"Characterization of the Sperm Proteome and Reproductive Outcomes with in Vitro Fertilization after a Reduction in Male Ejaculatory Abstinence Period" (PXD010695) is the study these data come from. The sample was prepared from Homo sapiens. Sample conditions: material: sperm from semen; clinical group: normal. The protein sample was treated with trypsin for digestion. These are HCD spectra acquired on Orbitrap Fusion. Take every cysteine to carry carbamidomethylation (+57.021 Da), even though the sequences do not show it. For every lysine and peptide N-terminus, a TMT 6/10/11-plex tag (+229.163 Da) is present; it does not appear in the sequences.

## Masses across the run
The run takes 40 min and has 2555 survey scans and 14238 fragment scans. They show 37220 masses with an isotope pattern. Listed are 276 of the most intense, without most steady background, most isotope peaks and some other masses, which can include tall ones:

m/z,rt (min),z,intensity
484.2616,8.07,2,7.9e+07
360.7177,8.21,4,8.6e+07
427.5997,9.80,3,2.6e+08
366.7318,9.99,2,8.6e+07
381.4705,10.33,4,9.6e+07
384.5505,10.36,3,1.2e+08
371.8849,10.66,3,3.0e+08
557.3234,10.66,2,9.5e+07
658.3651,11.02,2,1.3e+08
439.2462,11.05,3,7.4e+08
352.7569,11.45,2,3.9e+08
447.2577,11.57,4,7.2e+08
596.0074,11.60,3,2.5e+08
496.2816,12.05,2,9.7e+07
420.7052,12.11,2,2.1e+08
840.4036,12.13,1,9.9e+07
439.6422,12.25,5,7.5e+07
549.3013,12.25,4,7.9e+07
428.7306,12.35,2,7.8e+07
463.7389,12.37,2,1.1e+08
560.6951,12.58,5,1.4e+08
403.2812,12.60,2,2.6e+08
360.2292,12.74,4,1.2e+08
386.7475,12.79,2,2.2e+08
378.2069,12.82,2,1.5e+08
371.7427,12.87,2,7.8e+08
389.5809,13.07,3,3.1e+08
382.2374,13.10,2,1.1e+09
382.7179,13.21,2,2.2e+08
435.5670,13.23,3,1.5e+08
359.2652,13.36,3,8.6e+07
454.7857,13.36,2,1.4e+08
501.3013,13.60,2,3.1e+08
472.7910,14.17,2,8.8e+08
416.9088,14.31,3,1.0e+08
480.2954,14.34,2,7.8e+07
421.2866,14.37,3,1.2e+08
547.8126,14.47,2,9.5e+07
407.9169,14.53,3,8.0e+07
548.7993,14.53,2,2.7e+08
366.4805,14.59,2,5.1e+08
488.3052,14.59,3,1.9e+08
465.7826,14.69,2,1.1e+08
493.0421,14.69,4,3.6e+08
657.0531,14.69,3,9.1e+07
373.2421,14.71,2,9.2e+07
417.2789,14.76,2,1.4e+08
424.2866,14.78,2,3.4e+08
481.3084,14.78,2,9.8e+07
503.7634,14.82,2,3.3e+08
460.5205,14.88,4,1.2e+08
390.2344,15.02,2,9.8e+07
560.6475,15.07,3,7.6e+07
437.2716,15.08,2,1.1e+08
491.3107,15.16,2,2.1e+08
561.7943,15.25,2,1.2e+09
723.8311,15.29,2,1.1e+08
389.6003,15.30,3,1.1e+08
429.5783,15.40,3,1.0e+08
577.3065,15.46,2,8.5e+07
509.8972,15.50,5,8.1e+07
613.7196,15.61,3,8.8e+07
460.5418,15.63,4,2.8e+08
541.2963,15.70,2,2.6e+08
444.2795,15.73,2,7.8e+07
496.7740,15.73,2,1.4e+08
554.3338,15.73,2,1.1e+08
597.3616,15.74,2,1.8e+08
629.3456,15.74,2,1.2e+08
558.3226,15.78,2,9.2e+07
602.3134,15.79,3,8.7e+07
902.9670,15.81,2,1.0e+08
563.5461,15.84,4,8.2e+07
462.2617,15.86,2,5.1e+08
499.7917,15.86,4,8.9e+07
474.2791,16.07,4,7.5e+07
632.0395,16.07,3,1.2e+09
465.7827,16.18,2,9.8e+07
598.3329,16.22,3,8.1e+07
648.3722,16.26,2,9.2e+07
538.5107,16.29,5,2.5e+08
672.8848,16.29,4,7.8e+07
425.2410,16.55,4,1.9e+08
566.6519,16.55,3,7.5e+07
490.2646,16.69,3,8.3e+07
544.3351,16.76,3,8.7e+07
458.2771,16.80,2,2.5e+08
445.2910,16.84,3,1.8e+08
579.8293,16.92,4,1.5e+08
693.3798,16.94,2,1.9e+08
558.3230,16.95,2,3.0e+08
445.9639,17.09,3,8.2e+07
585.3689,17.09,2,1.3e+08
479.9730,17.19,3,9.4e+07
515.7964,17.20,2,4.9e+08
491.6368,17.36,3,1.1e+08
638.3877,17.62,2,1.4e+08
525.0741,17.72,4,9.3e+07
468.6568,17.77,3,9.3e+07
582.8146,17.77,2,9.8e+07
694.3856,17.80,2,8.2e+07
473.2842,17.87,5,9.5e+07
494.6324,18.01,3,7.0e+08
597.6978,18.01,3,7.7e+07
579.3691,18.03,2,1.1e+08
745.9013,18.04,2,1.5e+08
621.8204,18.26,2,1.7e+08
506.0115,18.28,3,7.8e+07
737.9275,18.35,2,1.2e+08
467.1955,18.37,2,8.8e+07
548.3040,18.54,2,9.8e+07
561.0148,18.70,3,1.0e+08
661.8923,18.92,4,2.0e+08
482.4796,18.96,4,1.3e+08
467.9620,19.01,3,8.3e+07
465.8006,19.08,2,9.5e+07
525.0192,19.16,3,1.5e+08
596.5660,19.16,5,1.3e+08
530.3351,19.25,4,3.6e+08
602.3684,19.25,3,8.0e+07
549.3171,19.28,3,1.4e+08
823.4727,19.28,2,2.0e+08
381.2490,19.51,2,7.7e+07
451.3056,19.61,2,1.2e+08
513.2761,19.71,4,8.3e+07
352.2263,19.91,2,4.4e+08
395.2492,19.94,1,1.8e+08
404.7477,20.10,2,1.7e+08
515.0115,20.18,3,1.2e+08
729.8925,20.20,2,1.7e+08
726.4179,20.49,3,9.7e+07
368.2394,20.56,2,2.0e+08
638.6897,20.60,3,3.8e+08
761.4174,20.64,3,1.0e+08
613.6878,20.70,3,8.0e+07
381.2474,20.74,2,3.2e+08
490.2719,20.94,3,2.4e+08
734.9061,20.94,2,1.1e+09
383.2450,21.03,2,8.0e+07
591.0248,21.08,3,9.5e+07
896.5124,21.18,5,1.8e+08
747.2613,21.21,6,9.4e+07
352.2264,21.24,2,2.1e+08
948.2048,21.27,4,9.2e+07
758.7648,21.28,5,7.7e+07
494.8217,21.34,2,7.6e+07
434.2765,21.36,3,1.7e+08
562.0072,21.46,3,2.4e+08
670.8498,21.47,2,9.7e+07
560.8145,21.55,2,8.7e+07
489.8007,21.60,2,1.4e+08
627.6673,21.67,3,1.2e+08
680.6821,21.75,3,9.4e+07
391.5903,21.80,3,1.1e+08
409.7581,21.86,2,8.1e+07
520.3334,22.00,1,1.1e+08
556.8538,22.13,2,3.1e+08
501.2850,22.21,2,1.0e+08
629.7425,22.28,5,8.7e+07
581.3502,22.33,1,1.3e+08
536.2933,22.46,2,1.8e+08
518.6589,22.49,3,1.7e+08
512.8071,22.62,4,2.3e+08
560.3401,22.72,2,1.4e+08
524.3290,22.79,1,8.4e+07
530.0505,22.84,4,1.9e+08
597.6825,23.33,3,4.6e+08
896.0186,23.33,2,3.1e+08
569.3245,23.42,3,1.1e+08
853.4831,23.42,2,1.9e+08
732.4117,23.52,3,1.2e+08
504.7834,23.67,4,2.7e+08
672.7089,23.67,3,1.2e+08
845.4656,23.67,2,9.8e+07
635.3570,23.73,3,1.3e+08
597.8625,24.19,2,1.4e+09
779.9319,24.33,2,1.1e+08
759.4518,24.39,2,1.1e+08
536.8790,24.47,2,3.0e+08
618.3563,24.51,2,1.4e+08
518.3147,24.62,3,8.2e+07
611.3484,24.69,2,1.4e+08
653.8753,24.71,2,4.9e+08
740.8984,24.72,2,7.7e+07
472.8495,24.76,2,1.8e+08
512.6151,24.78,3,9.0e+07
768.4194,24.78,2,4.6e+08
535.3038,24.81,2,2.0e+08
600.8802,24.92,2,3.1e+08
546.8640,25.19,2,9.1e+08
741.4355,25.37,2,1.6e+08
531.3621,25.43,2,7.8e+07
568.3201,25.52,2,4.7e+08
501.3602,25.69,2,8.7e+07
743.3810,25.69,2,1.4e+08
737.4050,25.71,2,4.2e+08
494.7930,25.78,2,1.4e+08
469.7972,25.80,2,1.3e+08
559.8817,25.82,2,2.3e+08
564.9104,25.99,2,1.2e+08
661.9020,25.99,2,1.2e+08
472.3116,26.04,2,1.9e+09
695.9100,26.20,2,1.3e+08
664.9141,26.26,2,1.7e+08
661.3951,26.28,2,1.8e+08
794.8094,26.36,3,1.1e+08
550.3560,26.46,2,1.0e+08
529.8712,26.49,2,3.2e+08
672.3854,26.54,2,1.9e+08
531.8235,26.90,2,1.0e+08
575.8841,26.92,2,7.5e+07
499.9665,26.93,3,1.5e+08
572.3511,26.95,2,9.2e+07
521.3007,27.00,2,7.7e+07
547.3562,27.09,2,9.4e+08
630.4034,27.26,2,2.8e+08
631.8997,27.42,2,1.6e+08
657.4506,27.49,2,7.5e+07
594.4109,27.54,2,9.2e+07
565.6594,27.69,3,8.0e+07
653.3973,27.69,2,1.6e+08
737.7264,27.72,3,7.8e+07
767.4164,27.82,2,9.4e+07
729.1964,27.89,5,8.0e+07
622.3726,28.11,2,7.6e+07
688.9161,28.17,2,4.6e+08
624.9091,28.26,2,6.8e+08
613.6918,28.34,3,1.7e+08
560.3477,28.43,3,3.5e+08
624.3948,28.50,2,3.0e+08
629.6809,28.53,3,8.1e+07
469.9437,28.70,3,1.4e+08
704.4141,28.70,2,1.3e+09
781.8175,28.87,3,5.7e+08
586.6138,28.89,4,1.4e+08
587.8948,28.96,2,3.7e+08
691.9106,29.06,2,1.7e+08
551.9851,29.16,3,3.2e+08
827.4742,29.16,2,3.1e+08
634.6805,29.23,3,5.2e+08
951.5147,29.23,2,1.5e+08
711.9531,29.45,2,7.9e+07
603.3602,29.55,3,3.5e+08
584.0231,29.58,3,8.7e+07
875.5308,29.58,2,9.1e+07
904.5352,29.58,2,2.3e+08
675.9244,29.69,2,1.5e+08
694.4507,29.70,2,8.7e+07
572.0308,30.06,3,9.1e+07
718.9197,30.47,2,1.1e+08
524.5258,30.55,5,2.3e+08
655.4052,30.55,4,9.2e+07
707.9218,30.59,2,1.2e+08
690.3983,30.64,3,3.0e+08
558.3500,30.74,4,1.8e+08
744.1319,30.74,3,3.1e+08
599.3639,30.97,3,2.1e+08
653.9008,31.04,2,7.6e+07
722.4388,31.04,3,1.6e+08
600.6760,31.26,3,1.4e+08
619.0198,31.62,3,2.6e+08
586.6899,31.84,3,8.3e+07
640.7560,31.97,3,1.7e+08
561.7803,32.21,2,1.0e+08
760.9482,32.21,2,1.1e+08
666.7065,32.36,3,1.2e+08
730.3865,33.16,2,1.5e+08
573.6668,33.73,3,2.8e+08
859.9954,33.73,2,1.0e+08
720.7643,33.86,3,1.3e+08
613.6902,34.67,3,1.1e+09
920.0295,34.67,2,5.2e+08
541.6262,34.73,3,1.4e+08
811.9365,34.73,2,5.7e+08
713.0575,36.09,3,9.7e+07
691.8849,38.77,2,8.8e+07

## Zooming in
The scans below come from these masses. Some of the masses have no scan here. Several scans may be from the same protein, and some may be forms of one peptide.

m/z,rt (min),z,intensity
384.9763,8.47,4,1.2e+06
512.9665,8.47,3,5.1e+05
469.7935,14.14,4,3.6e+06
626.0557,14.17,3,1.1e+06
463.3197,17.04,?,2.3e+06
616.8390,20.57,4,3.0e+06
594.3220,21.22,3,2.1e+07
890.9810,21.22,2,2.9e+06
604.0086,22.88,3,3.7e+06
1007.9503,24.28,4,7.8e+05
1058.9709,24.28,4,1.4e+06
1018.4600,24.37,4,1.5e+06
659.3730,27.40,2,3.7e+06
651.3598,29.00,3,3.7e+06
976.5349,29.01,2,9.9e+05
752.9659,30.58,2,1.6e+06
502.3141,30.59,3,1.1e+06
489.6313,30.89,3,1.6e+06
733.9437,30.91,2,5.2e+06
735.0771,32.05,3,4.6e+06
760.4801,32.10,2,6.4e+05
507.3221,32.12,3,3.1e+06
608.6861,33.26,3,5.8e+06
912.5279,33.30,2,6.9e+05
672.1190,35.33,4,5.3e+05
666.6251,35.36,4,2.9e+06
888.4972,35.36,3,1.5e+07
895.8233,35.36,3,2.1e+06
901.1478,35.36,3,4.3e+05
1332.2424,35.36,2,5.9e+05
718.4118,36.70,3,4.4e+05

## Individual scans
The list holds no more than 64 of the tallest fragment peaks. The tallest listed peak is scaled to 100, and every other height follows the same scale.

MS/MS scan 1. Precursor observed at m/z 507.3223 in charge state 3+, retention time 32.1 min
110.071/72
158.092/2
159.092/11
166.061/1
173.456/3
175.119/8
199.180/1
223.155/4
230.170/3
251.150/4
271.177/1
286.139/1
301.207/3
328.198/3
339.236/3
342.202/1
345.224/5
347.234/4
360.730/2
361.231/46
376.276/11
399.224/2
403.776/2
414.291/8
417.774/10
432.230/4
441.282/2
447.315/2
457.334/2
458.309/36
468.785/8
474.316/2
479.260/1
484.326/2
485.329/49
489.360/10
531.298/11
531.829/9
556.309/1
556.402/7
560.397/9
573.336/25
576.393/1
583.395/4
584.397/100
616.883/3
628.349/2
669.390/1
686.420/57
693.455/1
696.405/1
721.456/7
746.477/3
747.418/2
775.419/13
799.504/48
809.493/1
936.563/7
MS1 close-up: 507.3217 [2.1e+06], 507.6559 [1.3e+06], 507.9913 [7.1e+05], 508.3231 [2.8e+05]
Peak annotations:
175.12  y1 +R
345.22  y3 +GL
458.31  y4 +L
573.34  y5 +D
686.42  y6 +L
799.50  y7 +L
936.56  y8 +H
468.79  y8(2+)
301.21  b1 +A
414.29  b2 +L
485.33  b3 +A
584.40  b4 +V
721.46  b5 +H
361.23  b5(2+)
417.77  b6(2+) +L
474.32  b7(2+) +L
531.83  b8(2+) +D
616.88  b10(2+) +LG
158.09  y1-NH3
271.18  y2-NH3
328.20  y3-NH3
441.28  y4-NH3
556.31  y5-NH3
669.39  y6-NH3
457.33  a3
556.40  a4
223.16  internal-HL-CO
251.15  internal-HL
286.14  internal-DLG
342.20  internal-LLD
399.22  internal-LDLG
479.26  internal-HLLD
110.07  immonium H
230.17  intact tag
Assignment: ALAVHLLDLGLR
P(correct): 0.99
Alternative assignments: none
From: Dynein axonemal assembly factor 5 (DNAAF5, Q86Y56)
Likely interfering peptide: SDVPFWAIK (3+, m/z 507.63): y1 376.28, b2 432.23, y2 489.36, b3 531.30, y3 560.40, b4 628.35, y4 746.48, b5 775.42

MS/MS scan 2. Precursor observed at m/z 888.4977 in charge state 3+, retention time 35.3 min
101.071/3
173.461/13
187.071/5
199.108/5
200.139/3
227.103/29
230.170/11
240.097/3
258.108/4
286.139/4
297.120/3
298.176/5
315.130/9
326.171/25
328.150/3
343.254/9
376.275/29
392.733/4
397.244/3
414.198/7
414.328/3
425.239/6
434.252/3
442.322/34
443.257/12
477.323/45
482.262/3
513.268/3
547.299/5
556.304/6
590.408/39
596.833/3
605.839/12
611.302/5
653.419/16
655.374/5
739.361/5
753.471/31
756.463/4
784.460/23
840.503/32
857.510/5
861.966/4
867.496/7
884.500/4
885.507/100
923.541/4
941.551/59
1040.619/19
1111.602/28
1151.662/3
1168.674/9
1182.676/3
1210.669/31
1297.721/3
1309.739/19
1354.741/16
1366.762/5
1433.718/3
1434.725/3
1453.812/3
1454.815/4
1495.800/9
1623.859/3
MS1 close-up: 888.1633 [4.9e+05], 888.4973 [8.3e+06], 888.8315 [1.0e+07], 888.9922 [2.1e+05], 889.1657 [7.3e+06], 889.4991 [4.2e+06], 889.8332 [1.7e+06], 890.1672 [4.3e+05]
Peak annotations:
376.28  y1 +K
477.32  y2 +T
590.41  y3 +L
753.47  y4 +Y
840.50  y5 +S
941.55  y6 +T
1040.62  y7 +V
1168.67  y8 +Q
1297.72  y9 +E
1354.74  y10 +G
1453.81  y11 +V
343.25  b1 +L
442.32  b2 +V
653.42  b4 +PN
784.46  b5 +M
885.51  b6 +T
1111.60  b8 +PE
1210.67  b9 +V
1309.74  b10 +V
1366.76  b11 +G
1495.80  b12 +E
1623.86  b13 +Q
923.54  y6-H2O
867.50  b6-H2O
414.33  a2
756.46  a5
857.51  a6
1182.68  a9
187.07  internal-GE
199.11  internal-TP
227.10  internal-PE
240.10  internal-EQ-H2O
258.11  internal-EQ
286.14  internal-VGE
297.12  internal-GEQ-H2O
315.13  internal-GEQ
326.17  internal-PEV
328.15  internal-TPE
414.20  internal-VGEQ
425.24  internal-PEVV
482.26  internal-PEVVG
611.30  internal-PEVVGE
101.07  immonium Q
230.17  intact tag
1454.82  y11 13C
Assignment: LVPNMTPEVVGEQVTSYLTK
P(correct): 0.99
Alternative assignments: none
From: Cytosolic non-specific dipeptidase (CNDP2, Q96KP4)

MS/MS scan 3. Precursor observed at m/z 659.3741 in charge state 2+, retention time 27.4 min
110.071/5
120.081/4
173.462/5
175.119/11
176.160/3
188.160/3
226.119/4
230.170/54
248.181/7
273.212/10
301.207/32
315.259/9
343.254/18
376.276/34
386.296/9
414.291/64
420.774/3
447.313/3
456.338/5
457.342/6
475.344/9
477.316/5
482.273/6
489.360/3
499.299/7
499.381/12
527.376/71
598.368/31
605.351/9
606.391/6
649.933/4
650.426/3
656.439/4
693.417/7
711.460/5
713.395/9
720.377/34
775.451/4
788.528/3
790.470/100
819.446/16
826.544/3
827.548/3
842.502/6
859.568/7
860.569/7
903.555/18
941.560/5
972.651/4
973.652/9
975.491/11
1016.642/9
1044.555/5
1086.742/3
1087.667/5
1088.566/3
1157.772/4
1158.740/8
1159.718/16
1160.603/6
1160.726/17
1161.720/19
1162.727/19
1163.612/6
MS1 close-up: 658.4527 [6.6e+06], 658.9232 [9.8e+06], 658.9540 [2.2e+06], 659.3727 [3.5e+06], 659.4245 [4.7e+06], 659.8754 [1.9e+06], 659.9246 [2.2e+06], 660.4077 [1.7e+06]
Peak annotations:
175.12  y1 +R
499.30  y4 +PQV
598.37  y5 +V
713.40  y6 +D
975.49  y8 +FD
343.25  b1 +L
605.35  b3 +FD
720.38  b4 +D
819.45  b5 +V
1044.56  b7 +PQ
482.27  y4-NH3
315.26  a1
120.08  immonium F
230.17  intact tag
Assignment: LFDDVPQVR
P(correct): 0.99
Alternative assignments: none
From: Dynein axonemal assembly factor 5 (DNAAF5, Q86Y56)
Likely interfering peptide: ALLPSMVK (2+, m/z 658.92): y1 376.28, b2 414.29, y2 475.34, b3 527.38, y4 693.42, b5 711.46, y5 790.47, b6 842.50, y6 903.56, y7 1016.64

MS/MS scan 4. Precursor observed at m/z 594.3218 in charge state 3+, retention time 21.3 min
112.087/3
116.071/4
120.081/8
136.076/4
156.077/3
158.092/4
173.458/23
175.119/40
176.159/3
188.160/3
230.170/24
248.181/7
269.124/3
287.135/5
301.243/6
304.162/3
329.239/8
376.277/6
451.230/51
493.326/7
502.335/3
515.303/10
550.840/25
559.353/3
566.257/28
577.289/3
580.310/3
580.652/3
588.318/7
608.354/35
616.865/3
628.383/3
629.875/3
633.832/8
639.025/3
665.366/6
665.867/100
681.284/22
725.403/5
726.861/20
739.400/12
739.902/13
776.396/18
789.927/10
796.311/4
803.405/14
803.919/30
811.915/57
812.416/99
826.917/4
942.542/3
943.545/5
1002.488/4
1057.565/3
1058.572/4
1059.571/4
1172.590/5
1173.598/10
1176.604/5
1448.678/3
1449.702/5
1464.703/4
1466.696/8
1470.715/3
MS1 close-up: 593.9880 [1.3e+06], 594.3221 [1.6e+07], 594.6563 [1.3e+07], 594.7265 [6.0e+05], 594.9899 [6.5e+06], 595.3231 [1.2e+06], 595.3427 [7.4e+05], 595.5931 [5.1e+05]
Peak annotations:
175.12  y1 +R
304.16  y2 +E
451.23  y3 +F
566.26  y4 +D
681.28  y5 +D
796.31  y6 +D
577.29  y7(2+) +K
633.83  y8(2+) +L
726.86  y10(2+) +GE
329.24  b1 +V
515.30  b3 +GE
628.38  b4 +L
493.33  b5(2+) +K
550.84  b6(2+) +D
608.35  b7(2+) +D
665.87  b8(2+) +D
739.40  b9(2+) +F
803.92  b10(2+) +E
158.09  y1-NH3
287.14  y2-NH3
301.24  a1
588.32  precursor-H2O(3+)
112.09  immonium R-NH3
120.08  immonium F
230.17  intact tag
739.90  b9(2+) 13C
Assignment: VGELKDDDFER
P(correct): 0.99
Alternative assignments: none
From: Dual specificity mitogen-activated protein kinase kinase 2 (MAP2K2, P36507)

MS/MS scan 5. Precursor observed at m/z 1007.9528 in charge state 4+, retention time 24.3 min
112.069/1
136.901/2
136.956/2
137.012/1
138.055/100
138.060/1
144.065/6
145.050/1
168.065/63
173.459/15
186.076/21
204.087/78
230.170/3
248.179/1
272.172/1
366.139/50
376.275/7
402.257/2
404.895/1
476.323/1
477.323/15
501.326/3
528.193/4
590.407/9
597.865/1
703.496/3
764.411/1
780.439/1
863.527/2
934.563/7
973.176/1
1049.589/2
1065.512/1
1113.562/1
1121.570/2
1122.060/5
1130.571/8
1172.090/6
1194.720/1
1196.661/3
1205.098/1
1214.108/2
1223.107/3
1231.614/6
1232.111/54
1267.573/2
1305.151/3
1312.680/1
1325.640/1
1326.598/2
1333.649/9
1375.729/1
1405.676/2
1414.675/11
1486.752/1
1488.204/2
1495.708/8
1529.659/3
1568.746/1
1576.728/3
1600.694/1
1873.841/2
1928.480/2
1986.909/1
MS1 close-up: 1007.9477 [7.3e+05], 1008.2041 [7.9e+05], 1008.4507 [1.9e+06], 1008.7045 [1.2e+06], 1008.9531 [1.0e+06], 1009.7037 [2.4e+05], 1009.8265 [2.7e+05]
Peak annotations:
376.28  y1 +K
477.32  y2 +T
590.41  y3 +I
703.50  y4 +L
863.53  y5 +C
934.56  y6 +A
1049.59  y7 +D
1196.66  y8 +F
402.26  b2 +TA
501.33  b3 +V
1326.60  b10
138.06  HexNAc fragment
144.07  HexNAc fragment
168.07  HexNAc-2H2O
186.08  HexNAc-H2O
204.09  HexNAc
366.14  HexHexNAc
528.19  Hex2HexNAc
1130.57  Y0(2+)
1232.11  Y1(2+)
1305.15  Y1+Fuc(2+)
1333.65  Y2(2+)
1414.68  Y3(2+)
1495.71  Y4(2+)
1576.73  Y5(2+)
230.17  intact tag
Assignment: TAVN[Glycan:HexNAc4Hex5Fuc1]CSSDFDACLITK
P(correct): 0.90
Alternative assignments: none
From: CD59 glycoprotein (CD59, P13987)

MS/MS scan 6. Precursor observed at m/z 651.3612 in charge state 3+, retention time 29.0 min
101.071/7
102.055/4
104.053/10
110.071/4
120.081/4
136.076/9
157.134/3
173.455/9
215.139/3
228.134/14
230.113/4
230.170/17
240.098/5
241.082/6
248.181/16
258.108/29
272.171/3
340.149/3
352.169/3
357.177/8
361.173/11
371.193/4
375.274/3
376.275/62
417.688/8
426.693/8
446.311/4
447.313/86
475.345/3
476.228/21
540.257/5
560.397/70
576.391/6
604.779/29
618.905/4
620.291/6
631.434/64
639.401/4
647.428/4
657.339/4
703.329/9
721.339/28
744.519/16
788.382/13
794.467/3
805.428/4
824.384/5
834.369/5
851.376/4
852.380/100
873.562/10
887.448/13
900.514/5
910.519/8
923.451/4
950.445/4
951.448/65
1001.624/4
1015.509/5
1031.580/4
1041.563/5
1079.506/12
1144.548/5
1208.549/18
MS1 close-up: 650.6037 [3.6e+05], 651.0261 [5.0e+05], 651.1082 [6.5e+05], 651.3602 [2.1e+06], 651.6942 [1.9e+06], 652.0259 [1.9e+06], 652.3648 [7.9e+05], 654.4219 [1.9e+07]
Peak annotations:
376.28  y1 +K
447.31  y2 +A
560.40  y3 +L
631.43  y4 +A
744.52  y5 +L
873.56  y6 +E
1001.62  y7 +Q
620.29  b3 +M[Oxidation]QD
721.34  b4 +T
852.38  b5 +M
951.45  b6 +V
1079.51  b7 +Q
1208.55  b8 +E
657.34  b4-CH4SO
703.33  b4-H2O
788.38  b5-CH4SO
834.37  b5-H2O
887.45  b6-CH4SO
1015.51  b7-CH4SO
1144.55  b8-CH4SO
824.38  a5
923.45  a6
228.13  internal-VQ
230.11  internal-QE-CO
240.10  internal-QE-H2O
258.11  internal-QE
357.18  internal-VQE
371.19  internal-QEL
101.07  immonium Q
102.06  immonium E
104.05  immonium M
230.17  intact tag
Assignment: M[Oxidation]QDTMVQELALAK
P(correct): 0.99
Alternative assignments: none
From: Cilia- and flagella-associated protein 141 (CFAP141, Q5VU69)

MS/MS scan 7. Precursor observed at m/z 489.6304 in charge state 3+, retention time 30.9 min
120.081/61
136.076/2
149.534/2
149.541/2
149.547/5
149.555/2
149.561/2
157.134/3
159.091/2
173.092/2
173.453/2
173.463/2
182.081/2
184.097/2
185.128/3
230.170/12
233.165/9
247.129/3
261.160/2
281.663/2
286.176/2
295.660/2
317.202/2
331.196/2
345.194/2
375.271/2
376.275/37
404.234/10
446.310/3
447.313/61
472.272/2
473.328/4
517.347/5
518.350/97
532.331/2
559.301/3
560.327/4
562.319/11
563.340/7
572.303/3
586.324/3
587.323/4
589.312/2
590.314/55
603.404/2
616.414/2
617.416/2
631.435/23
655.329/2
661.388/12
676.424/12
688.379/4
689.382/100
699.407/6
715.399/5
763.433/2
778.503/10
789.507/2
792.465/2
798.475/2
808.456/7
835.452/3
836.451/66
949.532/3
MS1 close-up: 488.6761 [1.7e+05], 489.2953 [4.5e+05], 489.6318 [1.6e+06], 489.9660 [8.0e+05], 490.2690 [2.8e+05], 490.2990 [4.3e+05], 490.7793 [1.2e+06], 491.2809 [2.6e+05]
Peak annotations:
376.28  y1 +K
447.31  y2 +A
518.35  y3 +A
631.44  y4 +I
778.50  y5 +F
532.33  y7(2+) +WV
317.20  b1 +S
404.23  b2 +S
590.31  b3 +W
689.38  b4 +V
836.45  b5 +F
949.53  b6 +I
572.30  b3-H2O
562.32  a3
661.39  a4
808.46  a5
157.13  internal-IA-CO
185.13  internal-IA
233.17  internal-FI-CO
261.16  internal-FI
120.08  immonium F
159.09  immonium W
230.17  intact tag
Assignment: SSWVFIAAK
P(correct): 0.99
Alternative assignments: none
From: Protein FAM3B (FAM3B, P58499)

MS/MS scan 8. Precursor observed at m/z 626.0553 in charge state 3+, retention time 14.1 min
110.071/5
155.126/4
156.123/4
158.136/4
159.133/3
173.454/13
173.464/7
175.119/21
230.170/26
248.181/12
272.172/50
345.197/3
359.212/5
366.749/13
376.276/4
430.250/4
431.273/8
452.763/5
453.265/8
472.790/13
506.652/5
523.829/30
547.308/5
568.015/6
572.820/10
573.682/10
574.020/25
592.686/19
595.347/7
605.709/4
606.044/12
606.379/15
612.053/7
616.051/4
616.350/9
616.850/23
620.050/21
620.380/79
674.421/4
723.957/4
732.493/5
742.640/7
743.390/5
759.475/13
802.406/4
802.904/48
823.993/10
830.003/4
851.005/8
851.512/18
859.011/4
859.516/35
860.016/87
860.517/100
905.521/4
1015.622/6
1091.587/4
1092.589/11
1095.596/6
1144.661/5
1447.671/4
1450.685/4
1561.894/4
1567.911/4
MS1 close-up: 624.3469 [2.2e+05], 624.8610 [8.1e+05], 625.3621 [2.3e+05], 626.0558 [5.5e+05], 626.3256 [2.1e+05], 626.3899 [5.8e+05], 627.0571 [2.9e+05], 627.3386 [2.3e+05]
Peak annotations:
175.12  y1 +R
732.49  y4 +SIK
366.75  y4(2+)
431.27  y5(2+) +E
674.42  y7(2+) +KE
723.96  y8(2+) +V
759.48  y9(2+) +A
506.65  y9(3+)
359.21  b1 +E
430.25  b2 +A
1015.62  b5 +VKE
1144.66  b6 +E
616.35  b7(2+) +S
620.05  precursor-H2O(3+)
620.38  precursor-NH3(3+)
230.17  intact tag
Assignment: EAVKEESIKR
P(correct): 0.99
Alternative assignments: none
From: Dynamin-like GTPase OPA1, mitochondrial (OPA1, O60313)

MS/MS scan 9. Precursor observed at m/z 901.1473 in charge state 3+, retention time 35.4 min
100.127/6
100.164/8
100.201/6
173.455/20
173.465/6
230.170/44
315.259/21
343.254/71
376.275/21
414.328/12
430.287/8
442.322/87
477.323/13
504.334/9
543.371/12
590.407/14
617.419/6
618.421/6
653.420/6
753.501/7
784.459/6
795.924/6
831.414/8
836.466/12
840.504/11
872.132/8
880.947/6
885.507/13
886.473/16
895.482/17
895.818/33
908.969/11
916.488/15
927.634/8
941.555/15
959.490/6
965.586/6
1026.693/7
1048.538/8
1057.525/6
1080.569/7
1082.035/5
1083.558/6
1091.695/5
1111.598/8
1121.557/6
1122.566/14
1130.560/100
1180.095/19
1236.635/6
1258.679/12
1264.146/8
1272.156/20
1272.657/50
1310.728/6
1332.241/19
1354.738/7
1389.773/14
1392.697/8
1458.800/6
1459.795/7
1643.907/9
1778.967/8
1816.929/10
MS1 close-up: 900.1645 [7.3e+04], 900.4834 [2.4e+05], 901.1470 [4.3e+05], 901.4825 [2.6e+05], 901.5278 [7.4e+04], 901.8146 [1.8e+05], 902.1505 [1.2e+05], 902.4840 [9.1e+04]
Compared with scan 2, this peptide measures about 37.95 Da heavier. Recurring here: scan 2's b5, b6, b8, y1, y2, y3, y5 and y6. Shifted by that mass: scan 2's y10 to 1392.70.
Peak annotations:
376.28  y1 +K
477.32  y2 +T
590.41  y3 +L
840.50  y5 +SY
941.56  y6 +T
1392.70  y10
795.92  y12(2+) +VV
1816.93  y14 +PE
908.97  y14(2+)
959.49  y15(2+) +T
1082.04  y17(2+) +NM
1130.56  y18(2+) +P
1180.10  y19(2+) +V
343.25  b1 +L
442.32  b2 +V
653.42  b4 +PN
784.46  b5 +M
885.51  b6 +T
1111.60  b8 +PE
1121.56  y18-H2O(2+)
315.26  a1
414.33  a2
895.48  precursor-NH3(3+)
230.17  intact tag
895.82  precursor-NH3(3+) 13C
Assignment: LVPNMTPEVVGEQVTSYLTK + a calcium ion in place of two protons (+37.947 Da) (site open)
P(correct): 0.90
Alternative assignments: none
From: Cytosolic non-specific dipeptidase (CNDP2, Q96KP4)

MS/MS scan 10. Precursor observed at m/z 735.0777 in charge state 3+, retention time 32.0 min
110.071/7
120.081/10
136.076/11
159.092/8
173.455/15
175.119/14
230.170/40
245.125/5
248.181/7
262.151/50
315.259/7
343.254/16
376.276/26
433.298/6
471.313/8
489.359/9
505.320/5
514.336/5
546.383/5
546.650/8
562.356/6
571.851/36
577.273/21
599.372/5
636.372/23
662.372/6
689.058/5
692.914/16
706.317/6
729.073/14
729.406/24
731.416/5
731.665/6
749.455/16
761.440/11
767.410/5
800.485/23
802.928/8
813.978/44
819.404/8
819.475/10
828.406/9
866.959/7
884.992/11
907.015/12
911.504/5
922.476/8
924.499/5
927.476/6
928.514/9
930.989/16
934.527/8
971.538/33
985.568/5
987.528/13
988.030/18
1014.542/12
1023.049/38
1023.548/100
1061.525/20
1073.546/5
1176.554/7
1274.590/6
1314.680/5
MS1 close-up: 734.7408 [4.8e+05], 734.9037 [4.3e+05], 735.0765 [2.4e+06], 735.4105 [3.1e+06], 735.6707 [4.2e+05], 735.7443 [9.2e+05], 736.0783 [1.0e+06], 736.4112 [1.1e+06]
Peak annotations:
175.12  y1 +R
262.15  y2 +S
577.27  y4 +WE
706.32  y5 +E
819.40  y6 +L
1061.53  y8 +EI
1176.55  y9 +D
767.41  y10(2+) +K
802.93  y11(2+) +A
866.96  y12(2+) +Q
930.99  y13(2+) +Q
343.25  b1 +L
471.31  b2 +Q
599.37  b3 +Q
514.34  b5(2+) +AK
571.85  b6(2+) +D
636.37  b7(2+) +E
692.91  b8(2+) +I
749.46  b9(2+) +L
813.98  b10(2+) +E
907.02  b11(2+) +W
971.54  b12(2+) +E
245.13  y2-NH3
922.48  y13-NH3(2+)
315.26  a1
729.07  precursor-H2O(3+)
729.41  precursor-NH3(3+)
159.09  immonium W
230.17  intact tag
Assignment: LQQAKDEILEWESR
P(correct): 0.99
Alternative assignments: none
From: Sorting nexin-1 (SNX1, Q13596)

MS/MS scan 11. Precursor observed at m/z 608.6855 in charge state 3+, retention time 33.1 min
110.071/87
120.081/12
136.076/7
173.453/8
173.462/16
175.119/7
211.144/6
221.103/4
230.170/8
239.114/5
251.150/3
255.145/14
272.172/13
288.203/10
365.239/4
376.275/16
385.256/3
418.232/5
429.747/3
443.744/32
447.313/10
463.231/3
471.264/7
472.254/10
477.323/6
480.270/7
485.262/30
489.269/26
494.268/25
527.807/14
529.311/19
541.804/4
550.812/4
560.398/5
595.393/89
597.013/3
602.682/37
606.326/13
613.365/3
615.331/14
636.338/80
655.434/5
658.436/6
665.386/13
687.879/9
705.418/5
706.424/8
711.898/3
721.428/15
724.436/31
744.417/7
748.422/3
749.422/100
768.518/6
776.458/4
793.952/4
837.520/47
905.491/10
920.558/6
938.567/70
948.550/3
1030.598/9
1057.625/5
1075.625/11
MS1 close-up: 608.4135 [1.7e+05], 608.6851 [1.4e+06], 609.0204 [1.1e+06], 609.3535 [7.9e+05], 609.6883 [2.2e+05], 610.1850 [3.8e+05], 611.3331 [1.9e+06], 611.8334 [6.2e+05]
Peak annotations:
175.12  y1 +R
272.17  y2 +P
385.26  y3 +I
595.39  y5 +PL
724.44  y6 +E
837.52  y7 +L
938.57  y8 +T
1075.63  y9 +H
418.23  b2 +GM
489.27  b3 +A
636.34  b4 +F
749.42  b5 +L
443.74  b6(2+) +H
494.27  b7(2+) +T
550.81  b8(2+) +L
615.33  b9(2+) +E
255.15  y2-NH3
706.42  y6-H2O
920.56  y8-H2O
1057.63  y9-H2O
529.31  y9-H2O(2+)
471.26  b3-H2O
485.26  b7-H2O(2+)
541.80  b8-H2O(2+)
606.33  b9-H2O(2+)
721.43  a5
602.68  precursor-H2O(3+)
211.14  internal-PL
221.10  internal-HT-H2O
239.11  internal-HT
251.15  internal-LH
110.07  immonium H
120.08  immonium F
230.17  intact tag
Assignment: GMAFLHTLEPLIPR
P(correct): 0.99
Alternative assignments: none
From: Scaffold protein ILK (ILK, Q13418)

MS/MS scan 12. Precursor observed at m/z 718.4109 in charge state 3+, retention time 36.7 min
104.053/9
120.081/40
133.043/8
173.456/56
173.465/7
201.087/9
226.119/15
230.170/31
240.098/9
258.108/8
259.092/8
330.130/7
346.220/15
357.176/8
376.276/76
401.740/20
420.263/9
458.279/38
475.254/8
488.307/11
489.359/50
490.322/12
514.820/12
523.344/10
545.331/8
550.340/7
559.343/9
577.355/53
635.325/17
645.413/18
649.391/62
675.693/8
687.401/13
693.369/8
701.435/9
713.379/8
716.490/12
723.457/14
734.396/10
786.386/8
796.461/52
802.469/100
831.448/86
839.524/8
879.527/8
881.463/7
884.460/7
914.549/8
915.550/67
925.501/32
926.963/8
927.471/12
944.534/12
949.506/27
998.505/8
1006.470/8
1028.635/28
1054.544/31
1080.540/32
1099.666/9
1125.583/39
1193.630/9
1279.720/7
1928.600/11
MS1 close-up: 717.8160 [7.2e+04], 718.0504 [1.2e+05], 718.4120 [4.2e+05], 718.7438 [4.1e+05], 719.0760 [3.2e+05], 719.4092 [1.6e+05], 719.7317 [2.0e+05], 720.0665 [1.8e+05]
Peak annotations:
376.28  y1 +K
489.36  y2 +L
649.39  y3 +C
796.46  y4 +F
925.50  y5 +E
1054.54  y6 +E
1125.58  y7 +A
490.32  b2 +FL
577.36  b3 +S
802.47  b5 +PQ
915.55  b6 +L
1028.64  b7 +I
1099.67  b8 +A
559.34  b3-H2O
201.09  internal-AE
226.12  internal-PQ
259.09  internal-EE
330.13  internal-AEE
120.08  immonium F
133.04  immonium C(cam)
230.17  intact tag
Assignment: FLSPQLIAEEFCLK
P(correct): 0.99
Alternative assignments: none
From: Serine/threonine-protein kinase Nek1 (NEK1, Q96PY6)

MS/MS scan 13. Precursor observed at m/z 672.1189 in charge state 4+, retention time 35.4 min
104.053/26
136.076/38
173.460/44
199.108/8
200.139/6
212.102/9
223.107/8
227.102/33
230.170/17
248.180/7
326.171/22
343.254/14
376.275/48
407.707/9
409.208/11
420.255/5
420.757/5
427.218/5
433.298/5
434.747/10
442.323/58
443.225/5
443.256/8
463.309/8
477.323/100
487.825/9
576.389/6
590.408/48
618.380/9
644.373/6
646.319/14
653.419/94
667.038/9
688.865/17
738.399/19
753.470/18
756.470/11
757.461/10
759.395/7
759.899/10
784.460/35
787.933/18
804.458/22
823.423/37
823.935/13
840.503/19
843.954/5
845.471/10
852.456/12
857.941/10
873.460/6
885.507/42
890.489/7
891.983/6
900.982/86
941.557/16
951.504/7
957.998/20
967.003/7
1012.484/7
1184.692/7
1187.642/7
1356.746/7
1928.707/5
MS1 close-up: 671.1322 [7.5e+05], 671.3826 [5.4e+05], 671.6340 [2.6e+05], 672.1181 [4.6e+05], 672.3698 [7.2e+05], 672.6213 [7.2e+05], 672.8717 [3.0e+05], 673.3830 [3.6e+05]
Relative to scan 2, the neutral mass is about 21.98 Da heavier. The peaks in common include that scan's b5, b6, y1, y2, y3, y4, y5 and y6.
Peak annotations:
376.28  y1 +K
477.32  y2 +T
590.41  y3 +L
753.47  y4 +Y
840.50  y5 +S
420.76  y5(2+)
941.56  y6 +T
688.87  y10(2+)
738.40  y11(2+) +V
787.93  y12(2+) +V
852.46  y13(2+) +E
900.98  y14(2+) +P
951.50  y15(2+) +T
343.25  b1 +L
442.32  b2 +V
653.42  b4 +PN
784.46  b5 +M
885.51  b6 +T
891.98  y14-H2O(2+)
199.11  internal-TP
212.10  internal-PN
227.10  internal-PE
326.17  internal-PEV
427.22  internal-TPEV
104.05  immonium M
136.08  immonium Y
230.17  intact tag
Assignment: LVPNMTPEVVGEQVTSYLTK and a sodium ion in place of a proton (+21.982 Da), position not fixed by the fragments
P(correct): 0.90
Alternative assignments: none
From: Cytosolic non-specific dipeptidase (CNDP2, Q96KP4)

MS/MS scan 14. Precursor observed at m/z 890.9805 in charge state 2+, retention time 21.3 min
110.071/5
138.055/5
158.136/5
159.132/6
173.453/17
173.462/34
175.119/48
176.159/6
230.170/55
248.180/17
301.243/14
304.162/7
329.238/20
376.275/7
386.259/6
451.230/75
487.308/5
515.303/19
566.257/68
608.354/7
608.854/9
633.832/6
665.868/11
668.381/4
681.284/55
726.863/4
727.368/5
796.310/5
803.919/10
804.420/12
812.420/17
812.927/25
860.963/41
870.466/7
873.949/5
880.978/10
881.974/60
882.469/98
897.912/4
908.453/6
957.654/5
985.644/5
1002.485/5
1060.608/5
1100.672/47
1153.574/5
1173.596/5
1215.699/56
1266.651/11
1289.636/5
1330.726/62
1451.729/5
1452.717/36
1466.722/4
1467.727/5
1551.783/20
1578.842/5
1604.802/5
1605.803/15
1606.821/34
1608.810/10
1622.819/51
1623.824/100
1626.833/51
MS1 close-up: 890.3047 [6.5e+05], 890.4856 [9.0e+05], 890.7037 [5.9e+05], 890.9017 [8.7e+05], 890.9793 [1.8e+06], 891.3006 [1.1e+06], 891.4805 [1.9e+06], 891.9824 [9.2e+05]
Same neutral mass as scan 4, in a different charge state and at about the same time. Recurring here: that scan's y1, y2, y3, y4, y5, y6, y8(2+) and y10(2+).
Peak annotations:
175.12  y1 +R
304.16  y2 +E
451.23  y3 +F
566.26  y4 +D
681.28  y5 +D
796.31  y6 +D
1153.57  y7 +K
1266.65  y8 +L
633.83  y8(2+)
1452.72  y10 +GE
726.86  y10(2+)
329.24  b1 +V
386.26  b2 +G
515.30  b3 +E
985.64  b5 +LK
1100.67  b6 +D
1215.70  b7 +D
608.35  b7(2+)
1330.73  b8 +D
665.87  b8(2+)
803.92  b10(2+) +FE
301.24  a1
487.31  a3
957.65  a5
881.97  precursor-H2O(2+)
882.47  precursor-NH3(2+)
230.17  intact tag
608.85  b7(2+) 13C
727.37  y10(2+) 13C
804.42  b10(2+) 13C
Assignment: VGELKDDDFER
P(correct): 0.99
Alternative assignments: none
From: Dual specificity mitogen-activated protein kinase kinase 2 (MAP2K2, P36507)

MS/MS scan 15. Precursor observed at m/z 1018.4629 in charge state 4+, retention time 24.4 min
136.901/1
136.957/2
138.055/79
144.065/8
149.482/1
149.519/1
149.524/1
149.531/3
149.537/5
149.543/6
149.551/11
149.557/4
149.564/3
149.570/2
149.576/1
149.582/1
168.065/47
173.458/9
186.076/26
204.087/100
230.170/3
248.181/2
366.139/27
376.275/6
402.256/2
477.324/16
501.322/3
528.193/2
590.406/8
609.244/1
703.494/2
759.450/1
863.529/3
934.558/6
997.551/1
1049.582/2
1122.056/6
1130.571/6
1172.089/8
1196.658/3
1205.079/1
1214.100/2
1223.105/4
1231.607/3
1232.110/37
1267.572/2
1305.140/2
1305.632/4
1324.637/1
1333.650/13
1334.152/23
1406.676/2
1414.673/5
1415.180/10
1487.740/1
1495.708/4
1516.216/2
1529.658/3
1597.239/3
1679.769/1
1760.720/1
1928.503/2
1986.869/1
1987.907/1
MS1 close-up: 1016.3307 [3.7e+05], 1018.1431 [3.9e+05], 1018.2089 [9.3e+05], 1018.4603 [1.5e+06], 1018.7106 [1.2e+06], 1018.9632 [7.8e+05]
Peak annotations:
376.28  y1 +K
477.32  y2 +T
590.41  y3 +I
703.49  y4 +L
863.53  y5 +C
934.56  y6 +A
1049.58  y7 +D
1196.66  y8 +F
402.26  b2 +TA
501.32  b3 +V
138.06  HexNAc fragment
144.07  HexNAc fragment
168.07  HexNAc-2H2O
186.08  HexNAc-H2O
204.09  HexNAc
366.14  HexHexNAc
528.19  Hex2HexNAc
1130.57  Y0(2+)
1232.11  Y1(2+)
1305.14  Y1+Fuc(2+)
1333.65  Y2(2+)
1406.68  Y2+Fuc(2+)
1414.67  Y3(2+)
1495.71  Y4(2+)
230.17  intact tag
1305.63  Y1+Fuc(2+) 13C
1334.15  Y2(2+) 13C
1415.18  Y3(2+) 13C
Assignment: TAVN[Glycan:HexNAc5Hex4Fuc1]CSSDFDACLITK via the M+1 peak
P(correct): 0.90
Alternative assignments: none
From: CD59 glycoprotein (CD59, P13987)

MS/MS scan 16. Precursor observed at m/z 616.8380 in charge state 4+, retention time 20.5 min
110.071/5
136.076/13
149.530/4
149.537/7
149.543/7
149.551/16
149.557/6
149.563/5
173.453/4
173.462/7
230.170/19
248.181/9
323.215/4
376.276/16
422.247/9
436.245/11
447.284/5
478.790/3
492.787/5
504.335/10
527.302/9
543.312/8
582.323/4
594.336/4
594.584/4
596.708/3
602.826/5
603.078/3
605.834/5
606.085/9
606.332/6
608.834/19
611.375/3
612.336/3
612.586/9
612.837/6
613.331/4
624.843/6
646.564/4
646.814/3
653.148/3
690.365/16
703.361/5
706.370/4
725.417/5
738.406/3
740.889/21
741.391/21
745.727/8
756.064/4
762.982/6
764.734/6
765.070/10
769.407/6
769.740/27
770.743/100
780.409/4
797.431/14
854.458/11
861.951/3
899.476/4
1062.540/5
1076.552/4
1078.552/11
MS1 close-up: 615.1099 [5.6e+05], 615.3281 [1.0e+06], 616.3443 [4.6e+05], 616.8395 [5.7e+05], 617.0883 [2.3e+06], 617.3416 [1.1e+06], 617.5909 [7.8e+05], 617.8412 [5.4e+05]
Peak annotations:
376.28  y1 +K
447.28  y3(2+) +CK
527.30  y4(2+) +C
608.83  y5(2+) +Y
690.37  y6(2+) +Y
740.89  y7(2+) +T
797.43  y8(2+) +L
861.95  y9(2+) +E
436.25  b5(2+)
492.79  b6(2+) +L
543.31  b7(2+) +T
624.84  b8(2+) +Y
706.37  b9(2+) +Y
611.38  b3-NH3
725.42  b4-NH3
854.46  b5-NH3
612.34  precursor-H2O(4+)
612.59  precursor-NH3(4+)
136.08  immonium Y
230.17  intact tag
612.84  precursor-NH3(4+) 13C
741.39  y7(2+) 13C
Assignment: LRENELTYYCCKK
P(correct): 0.99
Alternative assignments: none
From: CD59 glycoprotein (CD59, P13987)

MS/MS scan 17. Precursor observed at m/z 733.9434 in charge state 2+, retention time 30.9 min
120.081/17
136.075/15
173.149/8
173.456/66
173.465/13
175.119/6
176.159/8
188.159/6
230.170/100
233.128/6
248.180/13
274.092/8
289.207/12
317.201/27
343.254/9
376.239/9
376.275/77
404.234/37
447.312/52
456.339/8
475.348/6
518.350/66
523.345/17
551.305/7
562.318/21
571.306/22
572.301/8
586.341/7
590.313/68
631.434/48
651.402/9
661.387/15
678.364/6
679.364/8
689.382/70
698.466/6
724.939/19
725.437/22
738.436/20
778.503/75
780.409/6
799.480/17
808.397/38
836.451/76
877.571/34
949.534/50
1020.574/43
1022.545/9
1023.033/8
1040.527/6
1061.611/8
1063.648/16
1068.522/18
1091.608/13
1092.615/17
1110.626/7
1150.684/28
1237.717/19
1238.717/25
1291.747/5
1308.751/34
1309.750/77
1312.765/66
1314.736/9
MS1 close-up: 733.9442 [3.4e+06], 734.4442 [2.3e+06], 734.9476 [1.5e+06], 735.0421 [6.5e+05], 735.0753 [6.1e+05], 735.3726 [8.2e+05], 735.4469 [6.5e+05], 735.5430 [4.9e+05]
Same neutral mass as scan 7, in a different charge state and at about the same time. The peaks in common include that scan's b4, b5, b6, y1, y2, y3, y4 and y5.
Peak annotations:
376.28  y1 +K
447.31  y2 +A
518.35  y3 +A
631.43  y4 +I
778.50  y5 +F
877.57  y6 +V
1063.65  y7 +W
1150.68  y8 +S
317.20  b1 +S
404.23  b2 +S
590.31  b3 +W
689.38  b4 +V
836.45  b5 +F
949.53  b6 +I
1020.57  b7 +A
1091.61  b8 +A
572.30  b3-H2O
289.21  a1
376.24  a2
562.32  a3
661.39  a4
724.94  precursor-H2O(2+)
120.08  immonium F
230.17  intact tag
725.44  precursor-H2O(2+) 13C
1092.62  b8 13C
Assignment: SSWVFIAAK
P(correct): 0.99
Alternative assignments: none
From: Protein FAM3B (FAM3B, P58499)

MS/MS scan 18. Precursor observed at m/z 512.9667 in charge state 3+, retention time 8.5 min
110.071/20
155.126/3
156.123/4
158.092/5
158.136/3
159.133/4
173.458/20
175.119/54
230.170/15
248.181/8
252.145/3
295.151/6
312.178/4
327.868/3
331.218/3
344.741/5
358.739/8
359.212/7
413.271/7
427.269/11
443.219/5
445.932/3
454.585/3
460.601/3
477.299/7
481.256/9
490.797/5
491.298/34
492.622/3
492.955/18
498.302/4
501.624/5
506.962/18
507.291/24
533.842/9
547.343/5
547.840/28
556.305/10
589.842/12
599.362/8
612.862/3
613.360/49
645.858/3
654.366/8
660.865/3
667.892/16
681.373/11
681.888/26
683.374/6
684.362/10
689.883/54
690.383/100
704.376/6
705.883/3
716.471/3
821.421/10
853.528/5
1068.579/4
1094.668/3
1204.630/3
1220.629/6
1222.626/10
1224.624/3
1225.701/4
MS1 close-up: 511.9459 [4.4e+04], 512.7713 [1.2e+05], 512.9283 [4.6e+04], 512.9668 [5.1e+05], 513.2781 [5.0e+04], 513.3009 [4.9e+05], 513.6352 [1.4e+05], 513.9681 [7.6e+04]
Peak annotations:
175.12  y1 +R
312.18  y2 +H
443.22  y3 +M
556.31  y4 +I
684.36  y5 +Q
821.42  y6 +H
589.84  y7(2+) +K
359.21  b1 +E
716.47  b2 +K
358.74  b2(2+)
853.53  b3 +H
427.27  b3(2+)
491.30  b4(2+) +Q
1094.67  b5 +I
547.84  b5(2+)
613.36  b6(2+) +M
681.89  b7(2+) +H
158.09  y1-NH3
295.15  y2-NH3
331.22  a1
506.96  precursor-H2O(3+)
507.29  precursor-NH3(3+)
110.07  immonium H
230.17  intact tag
Assignment: EKHQIMHR
P(correct): 0.99
Alternative assignments: none
From: Dual specificity mitogen-activated protein kinase kinase 2 (MAP2K2, P36507)

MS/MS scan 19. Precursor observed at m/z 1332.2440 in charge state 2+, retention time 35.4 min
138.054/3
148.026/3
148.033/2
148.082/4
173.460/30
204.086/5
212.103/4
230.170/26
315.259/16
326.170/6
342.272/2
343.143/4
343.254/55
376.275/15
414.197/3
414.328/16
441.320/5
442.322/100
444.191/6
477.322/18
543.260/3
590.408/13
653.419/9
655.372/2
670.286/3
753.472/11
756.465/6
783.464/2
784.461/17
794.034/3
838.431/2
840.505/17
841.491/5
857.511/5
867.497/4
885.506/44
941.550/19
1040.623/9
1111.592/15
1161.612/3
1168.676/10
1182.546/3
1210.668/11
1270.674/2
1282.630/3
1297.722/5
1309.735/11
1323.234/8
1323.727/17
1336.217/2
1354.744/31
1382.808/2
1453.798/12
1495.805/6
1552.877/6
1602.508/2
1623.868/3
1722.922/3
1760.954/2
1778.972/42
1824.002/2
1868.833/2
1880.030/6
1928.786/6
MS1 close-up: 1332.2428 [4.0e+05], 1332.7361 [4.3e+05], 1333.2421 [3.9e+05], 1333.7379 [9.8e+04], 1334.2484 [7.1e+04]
The same neutral mass as scan 2, in a different charge state and at about the same time. Shared peaks include that scan's y4, y5, y6, y7, y8, y9, y10 and y11.
Peak annotations:
376.28  y1 +K
477.32  y2 +T
590.41  y3 +L
753.47  y4 +Y
840.51  y5 +S
941.55  y6 +T
1040.62  y7 +V
1168.68  y8 +Q
1297.72  y9 +E
1354.74  y10 +G
1453.80  y11 +V
1552.88  y12 +V
1778.97  y14 +PE
1880.03  y15 +T
343.25  b1 +L
442.32  b2 +V
653.42  b4 +PN
784.46  b5 +M
885.51  b6 +T
1111.59  b8 +PE
1210.67  b9 +V
1309.74  b10 +V
1495.81  b12 +GE
1623.87  b13 +Q
1722.92  b14 +V
1760.95  y14-H2O
867.50  b6-H2O
315.26  a1
414.33  a2
756.47  a5
857.51  a6
1323.23  precursor-H2O(2+)
1323.73  precursor-NH3(2+)
212.10  internal-PN
326.17  internal-PEV
343.14  internal-PNM
414.20  internal-VGEQ
444.19  internal-PNMT
670.29  internal-PNMTPE
230.17  intact tag
Assignment: LVPNMTPEVVGEQVTSYLTK
P(correct): 0.99
Alternative assignments: none
From: Cytosolic non-specific dipeptidase (CNDP2, Q96KP4)

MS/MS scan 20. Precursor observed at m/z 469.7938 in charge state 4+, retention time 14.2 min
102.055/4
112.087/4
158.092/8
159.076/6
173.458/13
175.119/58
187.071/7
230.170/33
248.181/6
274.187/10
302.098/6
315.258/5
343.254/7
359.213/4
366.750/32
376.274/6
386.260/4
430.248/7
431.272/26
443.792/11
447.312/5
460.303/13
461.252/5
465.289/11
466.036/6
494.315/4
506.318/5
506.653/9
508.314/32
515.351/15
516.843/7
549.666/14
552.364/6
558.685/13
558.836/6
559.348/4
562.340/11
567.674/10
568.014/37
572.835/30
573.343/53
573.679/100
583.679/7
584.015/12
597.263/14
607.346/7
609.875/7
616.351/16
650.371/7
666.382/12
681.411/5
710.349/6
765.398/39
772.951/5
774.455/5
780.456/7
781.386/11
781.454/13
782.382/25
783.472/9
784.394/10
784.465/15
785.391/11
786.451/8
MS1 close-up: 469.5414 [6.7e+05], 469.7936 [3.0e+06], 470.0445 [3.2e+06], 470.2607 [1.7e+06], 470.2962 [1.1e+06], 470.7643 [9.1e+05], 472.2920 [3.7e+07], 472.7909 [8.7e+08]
Same neutral mass as scan 8, in a different charge state and at about the same time. The peaks in common include that scan's b1, b2, b7(2+), y1, y4(2+), y5(2+) and y9(3+).
Peak annotations:
175.12  y1 +R
366.75  y4(2+) +SIK
431.27  y5(2+) +E
506.65  y9(3+)
359.21  b1 +E
430.25  b2 +A
443.79  b4(2+) +VK
508.31  b5(2+) +E
572.84  b6(2+) +E
616.35  b7(2+) +S
568.01  b9(3+) +IK
158.09  y1-NH3
515.35  y2-NH3
607.35  b7-H2O(2+)
465.29  precursor-H2O(4+)
102.06  immonium E
112.09  immonium R-NH3
230.17  intact tag
Assignment: EAVKEESIKR
P(correct): 0.99
Alternative assignments: none
From: Dynamin-like GTPase OPA1, mitochondrial (OPA1, O60313)

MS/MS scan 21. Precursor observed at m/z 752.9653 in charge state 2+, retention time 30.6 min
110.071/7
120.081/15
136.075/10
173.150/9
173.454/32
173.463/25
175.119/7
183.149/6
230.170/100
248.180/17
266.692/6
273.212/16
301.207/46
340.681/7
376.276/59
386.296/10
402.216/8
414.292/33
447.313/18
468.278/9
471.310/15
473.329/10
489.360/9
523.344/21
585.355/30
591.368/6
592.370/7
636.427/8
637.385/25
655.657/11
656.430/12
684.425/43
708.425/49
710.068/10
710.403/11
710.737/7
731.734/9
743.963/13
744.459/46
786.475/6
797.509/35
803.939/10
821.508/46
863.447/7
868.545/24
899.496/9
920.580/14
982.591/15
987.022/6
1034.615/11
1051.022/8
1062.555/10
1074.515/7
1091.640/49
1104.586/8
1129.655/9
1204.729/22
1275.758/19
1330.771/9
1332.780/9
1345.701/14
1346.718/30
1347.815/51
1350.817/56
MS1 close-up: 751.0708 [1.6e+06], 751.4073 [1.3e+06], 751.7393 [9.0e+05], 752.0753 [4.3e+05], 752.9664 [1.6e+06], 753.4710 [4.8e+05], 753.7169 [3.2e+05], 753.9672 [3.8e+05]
Peak annotations:
376.28  y1 +K
523.34  y2 +F
637.39  y3 +N
708.43  y4 +A
821.51  y5 +I
920.58  y6 +V
1034.62  y7 +N
1091.64  y8 +G
1204.73  y9 +I
301.21  b1 +A
414.29  b2 +I
471.31  b3 +G
585.36  b4 +N
684.43  b5 +V
797.51  b6 +I
868.55  b7 +A
982.59  b8 +N
1129.66  b9 +F
273.21  a1
386.30  a2
656.43  a5
743.96  precursor-H2O(2+)
744.46  precursor-NH3(2+)
120.08  immonium F
230.17  intact tag
Assignment: AIGNVIANFK
P(correct): 0.99
Alternative assignments: none
From: Androglobin (ADGB, Q8N7X0)

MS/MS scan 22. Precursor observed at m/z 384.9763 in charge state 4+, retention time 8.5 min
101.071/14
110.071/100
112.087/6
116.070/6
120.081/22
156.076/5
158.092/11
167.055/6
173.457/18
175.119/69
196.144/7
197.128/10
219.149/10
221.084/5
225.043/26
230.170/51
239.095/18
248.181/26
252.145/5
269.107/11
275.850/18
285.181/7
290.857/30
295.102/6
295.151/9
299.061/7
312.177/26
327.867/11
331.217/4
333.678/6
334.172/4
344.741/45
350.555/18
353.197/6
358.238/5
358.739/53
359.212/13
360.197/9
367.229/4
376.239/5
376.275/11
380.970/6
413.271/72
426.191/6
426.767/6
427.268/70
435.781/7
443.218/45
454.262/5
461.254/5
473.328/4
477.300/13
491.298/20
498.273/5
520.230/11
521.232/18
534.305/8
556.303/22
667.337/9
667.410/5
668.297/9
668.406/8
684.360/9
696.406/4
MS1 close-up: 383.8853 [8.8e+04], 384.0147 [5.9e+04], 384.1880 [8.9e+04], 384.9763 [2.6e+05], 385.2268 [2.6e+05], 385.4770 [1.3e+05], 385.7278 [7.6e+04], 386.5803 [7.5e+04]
Same neutral mass as scan 18, in a different charge state and at about the same time. Shared peaks include that scan's b2(2+), b3(2+), b4(2+), y1, y2, y3, y4 and y5.
Peak annotations:
175.12  y1 +R
312.18  y2 +H
443.22  y3 +M
556.30  y4 +I
684.36  y5 +Q
359.21  b1 +E
358.74  b2(2+) +K
427.27  b3(2+) +H
285.18  b3(3+)
491.30  b4(2+) +Q
327.87  b4(3+)
158.09  y1-NH3
295.15  y2-NH3
426.19  y3-NH3
667.34  y5-NH3
334.17  y5-NH3(2+)
331.22  a1
269.11  internal-MH
101.07  immonium Q
110.07  immonium H
112.09  immonium R-NH3
230.17  intact tag
Assignment: EKHQIMHR
P(correct): 0.99
Alternative assignments: none
From: Dual specificity mitogen-activated protein kinase kinase 2 (MAP2K2, P36507)

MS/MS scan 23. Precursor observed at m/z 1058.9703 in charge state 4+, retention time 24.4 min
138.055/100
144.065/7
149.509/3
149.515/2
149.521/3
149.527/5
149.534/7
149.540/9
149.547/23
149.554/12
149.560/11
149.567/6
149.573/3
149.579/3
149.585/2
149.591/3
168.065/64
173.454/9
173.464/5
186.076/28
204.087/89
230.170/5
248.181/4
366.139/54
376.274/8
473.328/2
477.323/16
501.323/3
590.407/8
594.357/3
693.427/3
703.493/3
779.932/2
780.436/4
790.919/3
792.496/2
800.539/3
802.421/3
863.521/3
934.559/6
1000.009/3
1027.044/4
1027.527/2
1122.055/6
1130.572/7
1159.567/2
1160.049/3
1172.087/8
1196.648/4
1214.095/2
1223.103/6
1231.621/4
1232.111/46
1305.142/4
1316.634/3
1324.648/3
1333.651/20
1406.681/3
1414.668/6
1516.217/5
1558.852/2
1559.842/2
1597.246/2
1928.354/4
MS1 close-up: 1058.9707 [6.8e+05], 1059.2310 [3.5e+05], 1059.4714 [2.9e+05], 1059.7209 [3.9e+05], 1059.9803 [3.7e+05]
Peak annotations:
376.27  y1 +K
477.32  y2 +T
590.41  y3 +I
703.49  y4 +L
863.52  y5 +C
934.56  y6 +A
1196.65  y8 +FD
501.32  b3 +TAV
473.33  a3
138.06  HexNAc fragment
144.07  HexNAc fragment
168.07  HexNAc-2H2O
186.08  HexNAc-H2O
204.09  HexNAc
366.14  HexHexNAc
1130.57  Y0(2+)
1232.11  Y1(2+)
1305.14  Y1+Fuc(2+)
1333.65  Y2(2+)
1406.68  Y2+Fuc(2+)
1414.67  Y3(2+)
230.17  intact tag
Assignment: TAVN[Glycan:HexNAc5Hex5Fuc1]CSSDFDACLITK via the M+1 peak
P(correct): 0.90
Alternative assignments: none
From: CD59 glycoprotein (CD59, P13987)

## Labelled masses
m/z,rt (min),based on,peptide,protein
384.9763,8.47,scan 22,EKHQIMHR,MAP2K2
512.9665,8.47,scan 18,EKHQIMHR,MAP2K2
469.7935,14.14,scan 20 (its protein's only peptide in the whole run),EAVKEESIKR,OPA1 (rests on one peptide)
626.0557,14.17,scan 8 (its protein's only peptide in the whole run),EAVKEESIKR,OPA1 (rests on one peptide)
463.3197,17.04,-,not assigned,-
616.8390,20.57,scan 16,LRENELTYYCCKK,CD59
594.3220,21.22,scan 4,VGELKDDDFER,MAP2K2
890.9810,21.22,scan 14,VGELKDDDFER,MAP2K2
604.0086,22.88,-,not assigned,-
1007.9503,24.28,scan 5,TAVN[Glycan:HexNAc4Hex5Fuc1]CSSDFDACLITK,CD59
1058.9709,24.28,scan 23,TAVN[Glycan:HexNAc5Hex5Fuc1]CSSDFDACLITK via the M+1 peak,CD59
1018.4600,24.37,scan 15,TAVN[Glycan:HexNAc5Hex4Fuc1]CSSDFDACLITK via the M+1 peak,CD59
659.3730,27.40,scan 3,LFDDVPQVR,DNAAF5
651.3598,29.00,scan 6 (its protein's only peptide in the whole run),M[Oxidation]QDTMVQELALAK,CFAP141 (rests on one peptide)
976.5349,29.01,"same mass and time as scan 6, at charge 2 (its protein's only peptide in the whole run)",M[Oxidation]QDTMVQELALAK,CFAP141 (rests on one peptide)
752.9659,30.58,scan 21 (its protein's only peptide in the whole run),AIGNVIANFK,ADGB (rests on one peptide)
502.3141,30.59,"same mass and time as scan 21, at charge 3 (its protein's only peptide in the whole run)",AIGNVIANFK,ADGB (rests on one peptide)
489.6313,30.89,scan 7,SSWVFIAAK,FAM3B
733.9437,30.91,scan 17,SSWVFIAAK,FAM3B
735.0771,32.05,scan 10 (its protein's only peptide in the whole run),LQQAKDEILEWESR,SNX1 (rests on one peptide)
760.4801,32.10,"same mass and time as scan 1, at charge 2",ALAVHLLDLGLR,DNAAF5
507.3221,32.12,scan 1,ALAVHLLDLGLR,DNAAF5
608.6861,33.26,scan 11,GMAFLHTLEPLIPR,ILK
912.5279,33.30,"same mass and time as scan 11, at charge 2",GMAFLHTLEPLIPR,ILK
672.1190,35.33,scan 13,LVPNMTPEVVGEQVTSYLTK + a sodium ion in place of a proton (+21.982 Da) (site open),CNDP2
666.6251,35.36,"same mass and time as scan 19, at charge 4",LVPNMTPEVVGEQVTSYLTK,CNDP2
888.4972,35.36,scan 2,LVPNMTPEVVGEQVTSYLTK,CNDP2
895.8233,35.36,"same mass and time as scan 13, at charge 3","LVPNMTPEVVGEQVTSYLTK plus a sodium ion in place of a proton (+21.982 Da), site not determined",CNDP2
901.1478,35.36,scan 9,"LVPNMTPEVVGEQVTSYLTK, carrying a calcium ion in place of two protons (+37.947 Da) at an undetermined site",CNDP2
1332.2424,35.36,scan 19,LVPNMTPEVVGEQVTSYLTK,CNDP2
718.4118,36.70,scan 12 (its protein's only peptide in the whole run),FLSPQLIAEEFCLK,NEK1 (rests on one peptide)

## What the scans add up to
- Scans 1 and 3: 2 peptides of Dynein axonemal assembly factor 5 (DNAAF5, Q86Y56). These scans cover residues 94-105 and 254-262 of its 855 residues.
- Scans 4, 14, 18 and 22: 2 peptides of Dual specificity mitogen-activated protein kinase kinase 2 (MAP2K2, P36507). These scans cover residues 64-74 and 186-193 of its 400 residues.
- Scans 5, 15, 16 and 23: 2 peptides of CD59 glycoprotein (CD59, P13987). These scans cover residues 40-55 and 79-91 of its 128 residues.